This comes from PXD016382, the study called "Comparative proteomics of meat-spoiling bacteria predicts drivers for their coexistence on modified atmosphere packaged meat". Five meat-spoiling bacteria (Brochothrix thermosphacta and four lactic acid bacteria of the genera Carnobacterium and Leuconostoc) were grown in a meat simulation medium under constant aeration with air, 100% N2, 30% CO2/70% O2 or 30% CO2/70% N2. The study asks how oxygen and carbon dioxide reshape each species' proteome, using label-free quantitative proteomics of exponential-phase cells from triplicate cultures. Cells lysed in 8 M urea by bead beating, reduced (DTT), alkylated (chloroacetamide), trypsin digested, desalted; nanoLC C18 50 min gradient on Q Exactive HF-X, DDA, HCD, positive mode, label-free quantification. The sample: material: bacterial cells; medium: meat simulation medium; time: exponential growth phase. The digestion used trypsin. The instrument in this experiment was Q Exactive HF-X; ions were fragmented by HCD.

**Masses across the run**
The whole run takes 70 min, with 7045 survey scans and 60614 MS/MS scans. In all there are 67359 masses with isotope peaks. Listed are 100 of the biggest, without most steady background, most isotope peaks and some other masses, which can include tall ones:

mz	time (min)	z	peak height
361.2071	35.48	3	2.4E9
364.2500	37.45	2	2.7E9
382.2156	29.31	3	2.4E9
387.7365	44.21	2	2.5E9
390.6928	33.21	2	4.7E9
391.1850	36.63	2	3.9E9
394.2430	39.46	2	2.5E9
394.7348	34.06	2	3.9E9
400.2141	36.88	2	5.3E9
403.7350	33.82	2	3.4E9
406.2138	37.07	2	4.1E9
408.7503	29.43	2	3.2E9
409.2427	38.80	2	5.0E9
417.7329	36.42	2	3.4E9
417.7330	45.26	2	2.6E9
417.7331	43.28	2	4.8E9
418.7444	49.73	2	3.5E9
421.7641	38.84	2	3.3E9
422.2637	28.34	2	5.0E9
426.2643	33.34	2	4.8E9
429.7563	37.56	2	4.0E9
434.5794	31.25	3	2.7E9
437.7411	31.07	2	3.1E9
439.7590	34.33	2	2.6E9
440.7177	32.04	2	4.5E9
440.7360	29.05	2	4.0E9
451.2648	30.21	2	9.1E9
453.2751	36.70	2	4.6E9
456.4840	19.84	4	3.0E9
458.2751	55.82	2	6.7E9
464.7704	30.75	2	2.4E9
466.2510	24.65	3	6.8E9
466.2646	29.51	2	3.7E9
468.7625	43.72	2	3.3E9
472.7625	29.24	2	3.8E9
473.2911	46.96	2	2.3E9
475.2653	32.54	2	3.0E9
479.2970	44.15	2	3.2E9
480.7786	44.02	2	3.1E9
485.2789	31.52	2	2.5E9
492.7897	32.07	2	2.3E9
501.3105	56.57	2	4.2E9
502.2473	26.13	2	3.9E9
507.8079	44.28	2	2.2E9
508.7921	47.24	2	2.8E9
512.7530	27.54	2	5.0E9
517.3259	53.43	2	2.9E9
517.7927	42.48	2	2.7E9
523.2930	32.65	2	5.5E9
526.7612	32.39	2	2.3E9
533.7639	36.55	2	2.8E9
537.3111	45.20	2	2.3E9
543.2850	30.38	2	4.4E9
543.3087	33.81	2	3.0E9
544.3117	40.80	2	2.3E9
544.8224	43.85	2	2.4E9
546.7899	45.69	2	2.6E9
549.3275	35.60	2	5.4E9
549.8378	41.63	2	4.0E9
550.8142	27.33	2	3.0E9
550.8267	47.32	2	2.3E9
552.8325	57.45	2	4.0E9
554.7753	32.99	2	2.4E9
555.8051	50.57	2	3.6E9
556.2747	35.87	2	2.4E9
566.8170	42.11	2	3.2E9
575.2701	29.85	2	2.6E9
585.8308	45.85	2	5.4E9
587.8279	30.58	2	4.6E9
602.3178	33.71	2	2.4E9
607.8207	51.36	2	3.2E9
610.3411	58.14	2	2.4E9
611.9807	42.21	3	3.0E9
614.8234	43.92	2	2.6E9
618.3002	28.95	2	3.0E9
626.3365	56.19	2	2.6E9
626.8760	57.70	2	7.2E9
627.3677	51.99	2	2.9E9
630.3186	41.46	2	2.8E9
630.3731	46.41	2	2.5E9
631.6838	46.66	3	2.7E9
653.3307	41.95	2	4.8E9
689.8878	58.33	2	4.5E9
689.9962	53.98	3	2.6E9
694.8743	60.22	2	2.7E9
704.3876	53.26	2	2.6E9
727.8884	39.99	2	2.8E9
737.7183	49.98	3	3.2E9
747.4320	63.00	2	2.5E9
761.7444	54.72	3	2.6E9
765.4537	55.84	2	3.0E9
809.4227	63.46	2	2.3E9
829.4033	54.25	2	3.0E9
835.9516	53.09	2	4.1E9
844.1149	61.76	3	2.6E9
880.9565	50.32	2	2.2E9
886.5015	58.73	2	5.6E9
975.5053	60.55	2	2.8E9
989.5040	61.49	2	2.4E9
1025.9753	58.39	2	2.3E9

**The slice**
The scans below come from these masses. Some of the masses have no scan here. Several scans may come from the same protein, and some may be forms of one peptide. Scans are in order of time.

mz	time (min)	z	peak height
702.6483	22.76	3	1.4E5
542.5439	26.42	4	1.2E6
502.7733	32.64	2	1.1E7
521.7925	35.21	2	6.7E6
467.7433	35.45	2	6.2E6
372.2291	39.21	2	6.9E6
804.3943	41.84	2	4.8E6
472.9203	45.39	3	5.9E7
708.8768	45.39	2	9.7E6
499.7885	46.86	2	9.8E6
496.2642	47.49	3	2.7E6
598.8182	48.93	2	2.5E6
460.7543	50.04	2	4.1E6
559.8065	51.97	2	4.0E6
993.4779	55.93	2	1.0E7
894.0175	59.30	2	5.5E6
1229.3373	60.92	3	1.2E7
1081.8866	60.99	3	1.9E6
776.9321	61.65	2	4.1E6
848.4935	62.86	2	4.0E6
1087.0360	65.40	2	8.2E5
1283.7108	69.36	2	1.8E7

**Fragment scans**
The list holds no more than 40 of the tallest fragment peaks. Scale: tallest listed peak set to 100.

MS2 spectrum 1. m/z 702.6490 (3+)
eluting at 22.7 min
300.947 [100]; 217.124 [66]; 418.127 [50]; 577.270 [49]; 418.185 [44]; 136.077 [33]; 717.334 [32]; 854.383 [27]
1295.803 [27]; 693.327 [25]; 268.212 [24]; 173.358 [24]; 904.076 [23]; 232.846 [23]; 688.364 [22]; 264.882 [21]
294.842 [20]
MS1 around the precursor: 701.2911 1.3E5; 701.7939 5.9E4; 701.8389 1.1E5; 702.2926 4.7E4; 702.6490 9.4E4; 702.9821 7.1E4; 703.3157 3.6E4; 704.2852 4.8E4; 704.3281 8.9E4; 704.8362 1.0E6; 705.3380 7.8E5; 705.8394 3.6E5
Annotation: no assignments
Candidate: no reliable match

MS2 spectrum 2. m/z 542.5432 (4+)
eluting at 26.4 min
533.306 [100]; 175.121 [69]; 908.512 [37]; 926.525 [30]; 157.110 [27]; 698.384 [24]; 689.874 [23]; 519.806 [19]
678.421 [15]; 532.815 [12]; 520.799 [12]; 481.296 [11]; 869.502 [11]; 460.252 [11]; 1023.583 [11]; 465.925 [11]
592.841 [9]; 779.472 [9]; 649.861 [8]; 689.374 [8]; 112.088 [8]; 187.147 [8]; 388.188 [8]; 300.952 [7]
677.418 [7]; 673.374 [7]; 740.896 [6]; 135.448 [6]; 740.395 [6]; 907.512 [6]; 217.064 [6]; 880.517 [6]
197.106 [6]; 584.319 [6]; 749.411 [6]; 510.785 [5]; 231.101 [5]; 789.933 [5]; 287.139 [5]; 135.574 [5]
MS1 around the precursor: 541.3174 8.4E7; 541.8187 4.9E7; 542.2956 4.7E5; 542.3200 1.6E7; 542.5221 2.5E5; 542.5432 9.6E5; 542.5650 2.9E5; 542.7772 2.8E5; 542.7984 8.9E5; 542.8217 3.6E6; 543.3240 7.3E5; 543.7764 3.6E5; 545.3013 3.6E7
Annotation: no assignments
Candidate: none found

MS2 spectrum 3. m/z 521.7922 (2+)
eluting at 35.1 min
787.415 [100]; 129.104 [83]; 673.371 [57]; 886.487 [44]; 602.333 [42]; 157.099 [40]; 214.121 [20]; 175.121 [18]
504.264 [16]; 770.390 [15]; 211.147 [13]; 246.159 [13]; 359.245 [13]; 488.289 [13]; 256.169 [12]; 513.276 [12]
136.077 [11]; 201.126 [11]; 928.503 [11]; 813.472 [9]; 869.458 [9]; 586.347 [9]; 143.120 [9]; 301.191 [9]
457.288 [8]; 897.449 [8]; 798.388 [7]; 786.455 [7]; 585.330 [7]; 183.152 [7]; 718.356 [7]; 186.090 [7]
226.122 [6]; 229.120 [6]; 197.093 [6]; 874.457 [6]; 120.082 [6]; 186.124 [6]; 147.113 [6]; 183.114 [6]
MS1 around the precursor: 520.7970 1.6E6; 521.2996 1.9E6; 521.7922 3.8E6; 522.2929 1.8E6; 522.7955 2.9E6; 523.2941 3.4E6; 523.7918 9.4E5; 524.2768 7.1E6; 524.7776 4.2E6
Annotation: y1 +R (175.121), y2 +A (246.159), y3 +I (359.245), y4 +E (488.289), y5 +N (602.333), y6 +A (673.371), y7 +N (787.415), y8 +V (886.487), b2 +GV (157.099), b3 +V (256.169), y7-17 (770.390), y8-17 (869.458), a2 (129.104), precursor-17^2 (513.276), int. NA (186.090), int. VN-28 (186.124), int. VN (214.121)
Candidate: GVVNANEIAR [confident]

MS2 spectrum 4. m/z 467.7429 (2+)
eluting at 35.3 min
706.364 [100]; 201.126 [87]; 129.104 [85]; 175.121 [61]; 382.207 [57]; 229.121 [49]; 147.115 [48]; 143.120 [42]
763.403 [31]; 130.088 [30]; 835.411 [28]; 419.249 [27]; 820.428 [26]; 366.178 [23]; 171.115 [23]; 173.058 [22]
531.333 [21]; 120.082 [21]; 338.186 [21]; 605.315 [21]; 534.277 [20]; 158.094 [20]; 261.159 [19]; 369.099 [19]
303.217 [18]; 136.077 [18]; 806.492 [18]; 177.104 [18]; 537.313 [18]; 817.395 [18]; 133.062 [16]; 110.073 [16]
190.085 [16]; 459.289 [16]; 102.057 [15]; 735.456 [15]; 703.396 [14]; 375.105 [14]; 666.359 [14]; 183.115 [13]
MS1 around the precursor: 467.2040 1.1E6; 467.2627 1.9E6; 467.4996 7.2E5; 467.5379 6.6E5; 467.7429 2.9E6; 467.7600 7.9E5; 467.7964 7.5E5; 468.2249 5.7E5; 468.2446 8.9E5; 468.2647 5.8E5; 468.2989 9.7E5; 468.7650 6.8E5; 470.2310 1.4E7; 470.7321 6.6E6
Annotation: y1 +R (175.121), y3 +MI (419.249), y4 +D (534.277), y5 +A (605.315), y6 +T (706.364), y7 +E (835.411), b2 +VE (229.121), y1-17 (158.094), y7-18 (817.395), a2 (201.126), immonium E (102.057)
Candidate: VETADMIR [confident]

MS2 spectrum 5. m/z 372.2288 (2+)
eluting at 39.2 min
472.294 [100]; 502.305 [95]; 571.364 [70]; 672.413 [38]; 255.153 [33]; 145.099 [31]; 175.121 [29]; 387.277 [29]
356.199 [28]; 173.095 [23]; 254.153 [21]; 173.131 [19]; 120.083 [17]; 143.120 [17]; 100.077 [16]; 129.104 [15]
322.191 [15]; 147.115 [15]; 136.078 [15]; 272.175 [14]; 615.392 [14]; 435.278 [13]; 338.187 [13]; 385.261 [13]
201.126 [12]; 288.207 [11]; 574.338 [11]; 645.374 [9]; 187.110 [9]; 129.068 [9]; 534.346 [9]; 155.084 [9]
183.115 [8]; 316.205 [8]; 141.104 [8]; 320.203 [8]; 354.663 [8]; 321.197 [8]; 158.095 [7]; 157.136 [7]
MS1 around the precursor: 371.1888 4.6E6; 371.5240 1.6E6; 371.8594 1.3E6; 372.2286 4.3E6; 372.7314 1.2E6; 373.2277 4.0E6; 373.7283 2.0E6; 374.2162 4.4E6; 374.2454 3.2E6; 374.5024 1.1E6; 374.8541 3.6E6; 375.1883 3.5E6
Annotation: y1 +R (175.121), y2 +I (288.207), y3 +V (387.277), y4 +D (502.305), y5 +I (615.392), y6 +G (672.413), b2 +AG (129.068), y1-17 (158.095)
Candidate: AGIDVIR [confident]

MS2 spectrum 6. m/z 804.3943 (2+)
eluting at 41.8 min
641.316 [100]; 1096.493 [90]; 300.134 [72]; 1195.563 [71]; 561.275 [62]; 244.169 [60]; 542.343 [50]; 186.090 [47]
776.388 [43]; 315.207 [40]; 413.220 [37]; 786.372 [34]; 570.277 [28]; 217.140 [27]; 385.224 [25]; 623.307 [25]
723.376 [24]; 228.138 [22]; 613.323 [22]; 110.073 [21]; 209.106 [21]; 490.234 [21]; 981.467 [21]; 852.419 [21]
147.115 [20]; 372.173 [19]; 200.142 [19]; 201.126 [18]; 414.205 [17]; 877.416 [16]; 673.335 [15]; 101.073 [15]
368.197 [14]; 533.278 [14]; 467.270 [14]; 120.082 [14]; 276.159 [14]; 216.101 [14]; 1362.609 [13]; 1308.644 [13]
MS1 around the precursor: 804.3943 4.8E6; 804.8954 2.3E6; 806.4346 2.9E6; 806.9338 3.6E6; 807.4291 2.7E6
Annotation: y1 +K (147.115), y2 +E (276.159), y6 (723.376), y7 +E (852.419), y8 +E (981.467), y9 +D (1096.493), y10 +V (1195.563), y11 +L (1308.644), b2 +AN (186.090), b3 +N (300.134), b4 +L (413.220), a4 (385.224)
Candidate: ANNLVDEEGNYIEK [confident]

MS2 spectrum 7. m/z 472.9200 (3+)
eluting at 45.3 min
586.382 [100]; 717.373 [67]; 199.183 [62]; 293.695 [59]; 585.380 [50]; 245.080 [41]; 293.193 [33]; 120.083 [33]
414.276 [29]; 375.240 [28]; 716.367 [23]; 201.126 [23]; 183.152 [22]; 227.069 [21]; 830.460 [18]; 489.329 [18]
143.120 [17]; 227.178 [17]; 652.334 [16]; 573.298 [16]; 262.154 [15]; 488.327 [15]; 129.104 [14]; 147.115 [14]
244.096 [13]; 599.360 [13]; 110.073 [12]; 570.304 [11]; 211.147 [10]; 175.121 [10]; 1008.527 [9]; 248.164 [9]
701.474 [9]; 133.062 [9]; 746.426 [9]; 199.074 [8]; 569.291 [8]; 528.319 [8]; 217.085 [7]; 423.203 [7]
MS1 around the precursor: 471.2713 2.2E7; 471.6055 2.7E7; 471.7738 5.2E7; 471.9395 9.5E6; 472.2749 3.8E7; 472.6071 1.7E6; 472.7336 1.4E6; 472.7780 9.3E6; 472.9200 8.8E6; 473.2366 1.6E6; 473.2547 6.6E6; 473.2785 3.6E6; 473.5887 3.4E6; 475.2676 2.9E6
Annotation: y1 +K (147.115), y4 +PGL (414.276), y5 +N (528.319), y6 +A (599.360), y7 +F (746.426), y9 +DF (1008.527), y10^2 +H (573.298), y12^2 +TG (652.334), y1-18 (129.104), immonium H (110.073), immonium F (120.083)
Candidate: ITGHDFFANPGLK [confident]

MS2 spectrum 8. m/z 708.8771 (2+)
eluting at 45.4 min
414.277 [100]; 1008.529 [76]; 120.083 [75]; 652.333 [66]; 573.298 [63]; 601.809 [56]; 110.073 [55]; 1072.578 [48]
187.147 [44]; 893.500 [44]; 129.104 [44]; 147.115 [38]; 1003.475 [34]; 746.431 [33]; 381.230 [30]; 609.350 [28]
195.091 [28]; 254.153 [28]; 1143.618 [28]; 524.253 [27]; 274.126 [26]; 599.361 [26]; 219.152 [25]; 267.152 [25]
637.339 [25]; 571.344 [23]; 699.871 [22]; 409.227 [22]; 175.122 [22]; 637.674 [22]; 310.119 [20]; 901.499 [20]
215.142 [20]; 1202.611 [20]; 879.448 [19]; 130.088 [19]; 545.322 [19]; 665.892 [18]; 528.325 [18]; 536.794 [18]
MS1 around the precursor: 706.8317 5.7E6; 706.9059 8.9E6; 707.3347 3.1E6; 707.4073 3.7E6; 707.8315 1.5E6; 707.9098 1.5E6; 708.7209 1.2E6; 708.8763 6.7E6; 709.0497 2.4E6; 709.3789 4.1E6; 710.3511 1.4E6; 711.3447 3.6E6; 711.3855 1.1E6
Same neutral mass as scan 7, in a different charge state and at about the same time. Shared peaks include scan 7's y1, y4, y5, y6, y7, y9, y10^2 and y12^2.
Annotation: y1 +K (147.115), y4 +PGL (414.277), y5 +N (528.325), y6 +A (599.361), y7 +F (746.431), y8 +F (893.500), y9 +D (1008.529), y10^2 +H (573.298), y11 +G (1202.611), y11^2 (601.809), y12^2 +T (652.333), b2 +IT (215.142), b4 +GH (409.227), b5 +D (524.253), b9 (1003.475), y1-18 (129.104), y1-17 (130.088), b3-18 (254.153), a2 (187.147), a4 (381.230), precursor-18^2 (699.871), int. GH (195.091), int. GHD (310.119), immonium H (110.073), immonium F (120.083)
Candidate: ITGHDFFANPGLK [confident]

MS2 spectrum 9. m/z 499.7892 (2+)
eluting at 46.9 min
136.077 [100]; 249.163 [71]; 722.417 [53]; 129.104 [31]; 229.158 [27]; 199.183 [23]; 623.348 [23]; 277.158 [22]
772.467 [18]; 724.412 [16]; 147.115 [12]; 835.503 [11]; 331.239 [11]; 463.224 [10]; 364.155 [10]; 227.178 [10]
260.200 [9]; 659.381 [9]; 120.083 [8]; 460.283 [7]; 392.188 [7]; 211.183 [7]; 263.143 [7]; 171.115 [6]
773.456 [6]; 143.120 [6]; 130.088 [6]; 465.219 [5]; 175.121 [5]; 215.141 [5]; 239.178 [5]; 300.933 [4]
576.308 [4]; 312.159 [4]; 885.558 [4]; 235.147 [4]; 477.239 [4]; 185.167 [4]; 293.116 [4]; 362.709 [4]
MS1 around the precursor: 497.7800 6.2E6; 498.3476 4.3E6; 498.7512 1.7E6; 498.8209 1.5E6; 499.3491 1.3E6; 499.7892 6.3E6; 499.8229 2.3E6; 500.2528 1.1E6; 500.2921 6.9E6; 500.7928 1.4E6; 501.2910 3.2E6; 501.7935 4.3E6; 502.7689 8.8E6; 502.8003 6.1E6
Annotation: y1 +K (147.115), y2 +L (260.200), y3 +A (331.239), y4 +E (460.283), y5 +Y (623.348), y6 +V (722.417), y7 +L (835.503), b2 +YL (277.158), y1-18 (129.104), y1-17 (130.088), a2 (249.163), int. VY-28 (235.147), int. VY (263.143), int. YE (293.116), int. YEA (364.155), int. VYE (392.188), int. VYEA (463.224), int. YEAL (477.239), immonium Y (136.077)
Candidate: YLVYEALK [confident]

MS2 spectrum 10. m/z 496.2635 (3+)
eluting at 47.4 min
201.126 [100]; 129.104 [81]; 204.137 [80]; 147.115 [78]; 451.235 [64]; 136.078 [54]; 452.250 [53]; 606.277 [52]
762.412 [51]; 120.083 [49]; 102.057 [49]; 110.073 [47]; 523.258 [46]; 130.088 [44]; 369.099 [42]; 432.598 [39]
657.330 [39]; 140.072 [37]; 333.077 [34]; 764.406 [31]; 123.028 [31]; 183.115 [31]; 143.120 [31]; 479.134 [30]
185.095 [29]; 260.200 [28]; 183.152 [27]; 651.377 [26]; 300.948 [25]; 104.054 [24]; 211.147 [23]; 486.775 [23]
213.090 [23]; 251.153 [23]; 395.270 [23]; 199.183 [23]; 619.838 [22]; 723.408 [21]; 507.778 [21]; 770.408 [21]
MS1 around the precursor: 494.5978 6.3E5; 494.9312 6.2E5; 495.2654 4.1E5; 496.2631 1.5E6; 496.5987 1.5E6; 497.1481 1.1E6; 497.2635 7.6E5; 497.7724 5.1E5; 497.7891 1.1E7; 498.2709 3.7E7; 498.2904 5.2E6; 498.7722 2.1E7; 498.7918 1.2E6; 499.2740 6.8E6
Annotation: y1 +K (147.115), y2 +G (204.137), y5 +GFD (523.258), y7 +QL (764.406), y8^2 +H (451.235), y9^2 +I (507.778), y1-18 (129.104), y1-17 (130.088), y11-18^2 (619.838), b2-18 (213.090), a1 (102.057), immonium H (110.073), immonium F (120.083)
Candidate: ETELIHQLGFDGK [confident]

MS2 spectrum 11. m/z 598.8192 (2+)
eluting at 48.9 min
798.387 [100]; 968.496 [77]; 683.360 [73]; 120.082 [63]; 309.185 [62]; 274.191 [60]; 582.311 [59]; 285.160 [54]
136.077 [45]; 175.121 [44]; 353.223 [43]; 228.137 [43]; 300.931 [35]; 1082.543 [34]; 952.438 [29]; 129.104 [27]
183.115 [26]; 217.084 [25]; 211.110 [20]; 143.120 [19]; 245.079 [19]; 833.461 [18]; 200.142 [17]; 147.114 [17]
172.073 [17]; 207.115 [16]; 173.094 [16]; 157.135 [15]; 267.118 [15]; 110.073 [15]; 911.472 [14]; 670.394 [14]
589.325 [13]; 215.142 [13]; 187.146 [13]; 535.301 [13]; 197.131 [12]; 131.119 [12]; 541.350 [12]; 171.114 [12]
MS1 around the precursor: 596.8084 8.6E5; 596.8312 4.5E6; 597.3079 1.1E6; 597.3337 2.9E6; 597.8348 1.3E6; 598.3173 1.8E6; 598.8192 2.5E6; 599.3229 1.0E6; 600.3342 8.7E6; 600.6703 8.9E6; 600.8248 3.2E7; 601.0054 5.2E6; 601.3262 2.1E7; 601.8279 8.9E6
Annotation: y1 +R (175.121), y4 +PFY (582.311), y5 +T (683.360), y6 +D (798.387), y7 +L (911.472), y8 +G (968.496), y9 +N (1082.543), b2 +IN (228.137), b3 +G (285.160), b2-17 (211.110), a2 (200.142), int. GL-28 (143.120), int. GL (171.114), int. NG (172.073), int. DT (217.084), immonium F (120.082), immonium Y (136.077)
Candidate: INGLDTPFYR with an M+1 precursor [confident]

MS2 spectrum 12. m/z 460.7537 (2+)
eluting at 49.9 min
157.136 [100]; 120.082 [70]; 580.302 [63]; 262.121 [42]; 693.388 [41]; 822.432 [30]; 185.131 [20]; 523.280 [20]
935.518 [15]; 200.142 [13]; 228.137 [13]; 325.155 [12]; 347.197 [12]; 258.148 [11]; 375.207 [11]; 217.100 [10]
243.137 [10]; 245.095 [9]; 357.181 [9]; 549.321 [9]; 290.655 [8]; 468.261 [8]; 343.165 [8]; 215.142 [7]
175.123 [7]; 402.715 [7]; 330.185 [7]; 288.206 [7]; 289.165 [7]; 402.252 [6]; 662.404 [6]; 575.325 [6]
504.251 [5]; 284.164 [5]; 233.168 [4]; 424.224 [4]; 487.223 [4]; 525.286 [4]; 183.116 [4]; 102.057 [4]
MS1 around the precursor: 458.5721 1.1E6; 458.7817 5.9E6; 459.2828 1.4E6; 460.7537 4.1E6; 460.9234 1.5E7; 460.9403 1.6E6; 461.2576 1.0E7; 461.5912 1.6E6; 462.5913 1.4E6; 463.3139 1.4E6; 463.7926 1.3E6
Annotation: y5 (575.325), immonium F (120.082)
Candidate: MTLPFSPK [tentative]; EELFNLR [doubtful]
Different peptides fit this precursor.

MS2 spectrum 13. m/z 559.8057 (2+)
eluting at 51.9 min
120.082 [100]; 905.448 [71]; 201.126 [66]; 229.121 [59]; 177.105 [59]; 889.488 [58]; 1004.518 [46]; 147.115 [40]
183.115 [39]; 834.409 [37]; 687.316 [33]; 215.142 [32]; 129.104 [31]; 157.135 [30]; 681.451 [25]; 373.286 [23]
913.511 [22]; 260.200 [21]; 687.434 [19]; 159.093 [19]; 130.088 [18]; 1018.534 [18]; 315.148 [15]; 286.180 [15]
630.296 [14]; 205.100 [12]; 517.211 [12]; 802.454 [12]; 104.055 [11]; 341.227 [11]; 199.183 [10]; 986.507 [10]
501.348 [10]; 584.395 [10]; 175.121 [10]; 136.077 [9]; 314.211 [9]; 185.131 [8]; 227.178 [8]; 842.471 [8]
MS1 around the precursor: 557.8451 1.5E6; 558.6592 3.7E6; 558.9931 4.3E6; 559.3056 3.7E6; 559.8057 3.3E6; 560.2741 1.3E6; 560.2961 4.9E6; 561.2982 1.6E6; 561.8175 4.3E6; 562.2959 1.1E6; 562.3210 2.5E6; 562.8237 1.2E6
Annotation: y1 +K (147.115), y2 +L (260.200), y3 +L (373.286), y4 +Q (501.348), y5 +W (687.434), y6 +D (802.454), y7 +S (889.488), y8 +D (1004.518), b2 +LD (229.121), y1-18 (129.104), y1-17 (130.088), y8-18 (986.507), a2 (201.126), int. SDWQ (517.211), immonium W (159.093)
Candidate: LDSDWQLLK with an M+1 precursor [confident]

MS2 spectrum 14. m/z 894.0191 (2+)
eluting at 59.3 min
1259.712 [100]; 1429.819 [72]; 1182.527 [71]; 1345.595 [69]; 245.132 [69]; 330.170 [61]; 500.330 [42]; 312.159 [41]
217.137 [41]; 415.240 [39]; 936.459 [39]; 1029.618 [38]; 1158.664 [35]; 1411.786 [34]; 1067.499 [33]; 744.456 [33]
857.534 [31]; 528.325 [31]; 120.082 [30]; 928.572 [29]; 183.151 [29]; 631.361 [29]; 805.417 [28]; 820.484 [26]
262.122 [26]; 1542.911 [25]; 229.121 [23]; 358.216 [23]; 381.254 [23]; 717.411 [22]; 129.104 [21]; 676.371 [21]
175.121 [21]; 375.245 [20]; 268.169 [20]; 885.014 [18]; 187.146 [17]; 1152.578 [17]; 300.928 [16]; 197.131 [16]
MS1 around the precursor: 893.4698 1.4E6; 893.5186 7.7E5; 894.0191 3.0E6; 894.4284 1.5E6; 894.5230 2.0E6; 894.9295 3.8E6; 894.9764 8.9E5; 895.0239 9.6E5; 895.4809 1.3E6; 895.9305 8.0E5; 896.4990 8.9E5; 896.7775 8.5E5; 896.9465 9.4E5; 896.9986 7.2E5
Annotation: y1 +R (175.121), y5 (631.361), y7 +IL (857.534), y8 +A (928.572), y9 +T (1029.618), y10 +E (1158.664), y11 +T (1259.712), y13 +GI (1429.819), y14 +I (1542.911), y15^2 +P (820.484), b2 +FP (245.132), b3 +I (358.216), b4 +G (415.240), b5 +I (528.325), a2 (217.137), a5 (500.330), precursor-18^2 (885.014), int. PIG (268.169), int. PIGI (381.254), immonium F (120.082)
Candidate: FPIGITETAILTQVQR [confident]
Likely co-fragmented peptide: IDTLYDMMETEVTAR (2+, m/z 894.43): b2 (229.121), b3 (330.170), y6 (676.371), y7 (805.417), y8 (936.459), y9 (1067.499), y10 (1182.527), y11 (1345.595)

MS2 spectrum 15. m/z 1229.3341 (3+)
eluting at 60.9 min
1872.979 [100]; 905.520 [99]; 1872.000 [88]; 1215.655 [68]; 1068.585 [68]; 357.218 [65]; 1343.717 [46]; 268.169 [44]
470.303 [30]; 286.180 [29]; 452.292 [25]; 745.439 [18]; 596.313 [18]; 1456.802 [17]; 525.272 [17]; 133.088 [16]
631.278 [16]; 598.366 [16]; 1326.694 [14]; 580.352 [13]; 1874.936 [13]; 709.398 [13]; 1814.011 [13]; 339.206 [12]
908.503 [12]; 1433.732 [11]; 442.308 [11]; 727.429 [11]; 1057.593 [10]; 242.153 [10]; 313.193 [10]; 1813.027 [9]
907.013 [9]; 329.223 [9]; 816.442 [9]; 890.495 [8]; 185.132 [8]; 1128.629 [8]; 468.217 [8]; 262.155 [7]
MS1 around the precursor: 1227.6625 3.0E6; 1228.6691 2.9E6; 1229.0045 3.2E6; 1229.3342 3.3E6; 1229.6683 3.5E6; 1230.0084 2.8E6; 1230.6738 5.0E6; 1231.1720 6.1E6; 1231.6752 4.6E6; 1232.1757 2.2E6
Annotation: no assignments
Candidate: unassigned

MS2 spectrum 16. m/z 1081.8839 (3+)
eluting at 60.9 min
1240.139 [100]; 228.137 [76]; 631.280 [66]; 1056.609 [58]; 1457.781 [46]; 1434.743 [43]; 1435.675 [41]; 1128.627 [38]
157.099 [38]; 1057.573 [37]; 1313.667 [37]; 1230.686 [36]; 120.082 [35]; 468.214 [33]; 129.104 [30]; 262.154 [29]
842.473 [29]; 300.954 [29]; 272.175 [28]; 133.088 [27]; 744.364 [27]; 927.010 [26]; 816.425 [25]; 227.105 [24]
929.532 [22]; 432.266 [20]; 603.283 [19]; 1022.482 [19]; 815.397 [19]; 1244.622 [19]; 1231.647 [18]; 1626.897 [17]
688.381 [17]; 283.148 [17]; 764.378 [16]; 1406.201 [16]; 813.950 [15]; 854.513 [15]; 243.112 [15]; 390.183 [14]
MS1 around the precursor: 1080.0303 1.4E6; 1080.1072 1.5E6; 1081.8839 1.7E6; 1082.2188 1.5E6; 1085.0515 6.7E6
Annotation: y2 +PR (272.175), y7 (854.513), y12 (1457.781), y21^2 (1240.139), y22^2 +F (1313.667), y24^2 +GQ (1406.201), b2 +GV (157.099), b3 +A (228.137), b8 (764.378), a2 (129.104), int. GGQ (243.112), int. FGGQ (390.183), immonium F (120.082)
Candidate: GVAFGGQFPNVEVMSHQPDEYVLLENIPR with an M+1 precursor [fairly confident]

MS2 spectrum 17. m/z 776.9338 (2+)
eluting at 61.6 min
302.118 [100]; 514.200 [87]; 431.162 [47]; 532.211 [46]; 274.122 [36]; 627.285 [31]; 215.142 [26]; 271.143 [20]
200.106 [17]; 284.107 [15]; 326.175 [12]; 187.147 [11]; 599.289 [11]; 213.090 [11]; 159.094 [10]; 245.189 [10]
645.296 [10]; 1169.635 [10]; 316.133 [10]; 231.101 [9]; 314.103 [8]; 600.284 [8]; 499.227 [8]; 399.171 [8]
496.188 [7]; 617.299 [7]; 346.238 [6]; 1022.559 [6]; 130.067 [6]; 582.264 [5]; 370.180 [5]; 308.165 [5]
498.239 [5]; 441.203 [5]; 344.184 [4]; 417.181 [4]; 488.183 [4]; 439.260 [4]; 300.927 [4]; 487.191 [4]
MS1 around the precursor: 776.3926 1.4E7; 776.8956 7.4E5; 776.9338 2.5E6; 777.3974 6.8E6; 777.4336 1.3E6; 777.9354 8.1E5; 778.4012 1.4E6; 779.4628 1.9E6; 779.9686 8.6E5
Annotation: y9 (1022.559), y10 +F (1169.635), b2 +AQ (200.106), b3 +A (271.143)
Candidate: AQAIFAQALYELSK [fairly confident]

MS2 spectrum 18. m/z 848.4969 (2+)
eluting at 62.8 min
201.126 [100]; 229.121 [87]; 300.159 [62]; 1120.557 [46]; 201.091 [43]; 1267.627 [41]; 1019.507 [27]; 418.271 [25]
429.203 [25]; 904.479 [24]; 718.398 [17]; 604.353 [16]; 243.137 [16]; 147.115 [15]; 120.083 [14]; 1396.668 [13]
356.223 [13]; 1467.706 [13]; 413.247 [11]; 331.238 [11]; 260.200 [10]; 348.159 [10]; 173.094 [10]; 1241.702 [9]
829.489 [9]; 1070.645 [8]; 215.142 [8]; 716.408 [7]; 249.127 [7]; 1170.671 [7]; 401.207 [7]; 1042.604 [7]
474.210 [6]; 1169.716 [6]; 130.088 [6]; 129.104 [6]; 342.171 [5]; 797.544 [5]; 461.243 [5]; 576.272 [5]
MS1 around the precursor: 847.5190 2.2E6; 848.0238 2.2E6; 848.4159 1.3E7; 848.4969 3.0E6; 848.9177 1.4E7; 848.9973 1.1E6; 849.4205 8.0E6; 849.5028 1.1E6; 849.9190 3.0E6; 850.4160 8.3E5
Annotation: y1 +K (147.115), y4 +ENA (461.243), y7 +AAI (716.408), y8 +I (829.489), y10 +NV (1042.604), y11 +Q (1170.671), y12 +A (1241.702), b2 +EI (243.137), b3 +I (356.223), y1-18 (129.104), y1-17 (130.088), y2-17 (201.126), a2 (215.142)
Candidate: EIIVAQNVIAAIENAK [confident]
Likely co-fragmented peptide: DIAEFTDWNWSALK (2+, m/z 848.42): b2 (229.121), y2 (260.200), b3 (300.159), y3 (331.238), y4 (418.271), b4 (429.203), b5 (576.272), y5 (604.353), y6 (718.398), y7 (904.479), y8 (1019.507), y9 (1120.557), y10 (1267.627), y11 (1396.668), y12 (1467.706)

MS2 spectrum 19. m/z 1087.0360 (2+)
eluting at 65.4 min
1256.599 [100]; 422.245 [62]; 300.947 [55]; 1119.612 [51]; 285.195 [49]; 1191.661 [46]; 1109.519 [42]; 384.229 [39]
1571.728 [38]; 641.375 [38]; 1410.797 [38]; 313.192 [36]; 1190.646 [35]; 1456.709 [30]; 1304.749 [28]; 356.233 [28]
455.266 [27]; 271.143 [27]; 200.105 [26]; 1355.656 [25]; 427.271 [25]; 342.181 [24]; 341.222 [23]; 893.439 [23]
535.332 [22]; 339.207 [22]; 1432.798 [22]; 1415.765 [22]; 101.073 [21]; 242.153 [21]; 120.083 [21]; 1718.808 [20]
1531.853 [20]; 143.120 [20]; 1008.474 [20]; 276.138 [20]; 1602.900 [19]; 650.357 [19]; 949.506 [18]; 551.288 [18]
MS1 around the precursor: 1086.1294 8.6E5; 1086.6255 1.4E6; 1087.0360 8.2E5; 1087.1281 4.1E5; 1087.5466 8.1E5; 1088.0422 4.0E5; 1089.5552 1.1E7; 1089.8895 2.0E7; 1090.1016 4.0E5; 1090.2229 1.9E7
Annotation: y4 (422.245), y5 +E (551.288), y8 +LND (893.439), y9 +D (1008.474), y10 +T (1109.519), y11 +F (1256.599), y12 +V (1355.656), y13 +T (1456.709), y14 +D (1571.728), y15 +F (1718.808), b3 +AAG (200.105), b4 +I (313.192), b5 +A (384.229), b6 +A (455.266), a4 (285.195), a5 (356.233), a6 (427.271), int. AGI (242.153), int. AGF (276.138), immonium F (120.083)
Candidate: AAGIAAFDTVFTDLNDEAGFK [confident]

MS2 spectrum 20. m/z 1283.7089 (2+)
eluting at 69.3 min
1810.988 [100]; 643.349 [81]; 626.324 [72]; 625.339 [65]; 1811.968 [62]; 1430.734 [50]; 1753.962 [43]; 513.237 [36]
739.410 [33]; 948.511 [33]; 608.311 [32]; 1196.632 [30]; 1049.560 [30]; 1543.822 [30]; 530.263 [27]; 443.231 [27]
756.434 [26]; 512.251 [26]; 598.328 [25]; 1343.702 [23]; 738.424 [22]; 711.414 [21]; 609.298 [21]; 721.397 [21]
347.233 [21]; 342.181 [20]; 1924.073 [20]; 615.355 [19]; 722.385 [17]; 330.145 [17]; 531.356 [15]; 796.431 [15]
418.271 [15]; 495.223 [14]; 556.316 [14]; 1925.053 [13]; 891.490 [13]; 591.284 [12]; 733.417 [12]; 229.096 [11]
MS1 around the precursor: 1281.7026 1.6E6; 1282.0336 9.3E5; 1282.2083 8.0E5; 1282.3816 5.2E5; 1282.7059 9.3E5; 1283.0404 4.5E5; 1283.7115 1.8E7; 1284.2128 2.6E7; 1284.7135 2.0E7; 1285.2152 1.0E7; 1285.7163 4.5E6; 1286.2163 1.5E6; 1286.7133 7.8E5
Annotation: y3 +SLK (347.233), y4 +A (418.271), y5 +L (531.356), y7 +SD (733.417), y9 +GT (891.490), y10 +G (948.511), y11 +T (1049.560), y12 +F (1196.632), y13 +F (1343.702), y14 +S (1430.734), y15 +L (1543.822), y17 +PI (1753.962), y18 +G (1810.988), y19 +I (1924.073), b5 (530.263), b6 +L (643.349), b7 +I (756.434), b5-18 (512.251), b5-17 (513.237), b6-18 (625.339), b6-17 (626.324), b7-18 (738.424), b7-17 (739.410), b8-17 (796.431), a6 (615.355), int. NN (229.096), int. TNN (330.145), int. NNL (342.181), int. LTNN (443.231)
Candidate: SLTNNLIGPILSFFTGGTSDLASLK [confident]

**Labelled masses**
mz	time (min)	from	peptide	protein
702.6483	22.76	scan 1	no label	-
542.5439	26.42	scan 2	no label	-
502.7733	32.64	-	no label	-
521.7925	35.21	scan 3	GVVNANEIAR	Citrate lyase subunit beta (A0ABP2BC57)
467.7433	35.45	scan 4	VETADMIR	Citrate lyase subunit beta (A0ABP2BC57)
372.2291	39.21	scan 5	AGIDVIR	Citrate lyase subunit beta (A0ABP2BC57)
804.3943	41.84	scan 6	ANNLVDEEGNYIEK	Citrate lyase subunit beta (A0ABP2BC57)
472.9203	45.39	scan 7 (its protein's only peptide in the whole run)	ITGHDFFANPGLK	NCS2 family nucleobase:cation symporter (A0A9Q3XT73) (rests on one peptide)
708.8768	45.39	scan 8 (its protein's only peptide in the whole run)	ITGHDFFANPGLK	NCS2 family nucleobase:cation symporter (A0A9Q3XT73) (rests on one peptide)
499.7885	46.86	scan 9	YLVYEALK	Citrate lyase subunit beta (A0ABP2BC57)
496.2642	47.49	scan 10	ETELIHQLGFDGK	Citrate lyase subunit beta (A0ABP2BC57)
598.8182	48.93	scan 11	INGLDTPFYR with an M+1 precursor	Citrate lyase subunit beta (A0ABP2BC57)
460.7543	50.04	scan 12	MTLPFSPK (uncertain)	pepV, if the peptide is right
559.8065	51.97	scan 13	LDSDWQLLK with an M+1 precursor	pepV
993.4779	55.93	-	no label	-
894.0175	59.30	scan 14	FPIGITETAILTQVQR	pepV
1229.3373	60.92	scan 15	no label	-
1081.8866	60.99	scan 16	GVAFGGQFPNVEVMSHQPDEYVLLENIPR with an M+1 precursor	pepV
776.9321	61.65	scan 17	AQAIFAQALYELSK	pepV
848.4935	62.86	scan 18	EIIVAQNVIAAIENAK	Citrate lyase subunit beta (A0ABP2BC57)
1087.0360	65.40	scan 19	AAGIAAFDTVFTDLNDEAGFK	Citrate lyase subunit beta (A0ABP2BC57)
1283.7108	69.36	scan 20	SLTNNLIGPILSFFTGGTSDLASLK	mscL

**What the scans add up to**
- Scans 3, 4, 5, 6, 9, 10, 11, 18 and 19: 9 peptides of Citrate lyase subunit beta (C122C_1673, A0ABP2BC57). These scans cover residues 51-58, 71-80, 89-95, 99-106, 137-146, 189-209, 211-223, 244-259 and 290-303 of its 303 residues.
- Scans 13, 14, 16 and 17: 4 peptides of Dipeptidase PepV (pepV, A0A9Q3XTE6). These scans cover residues 209-217, 363-378 and 439-481 of its 481 residues. Scan 12 may belong here too.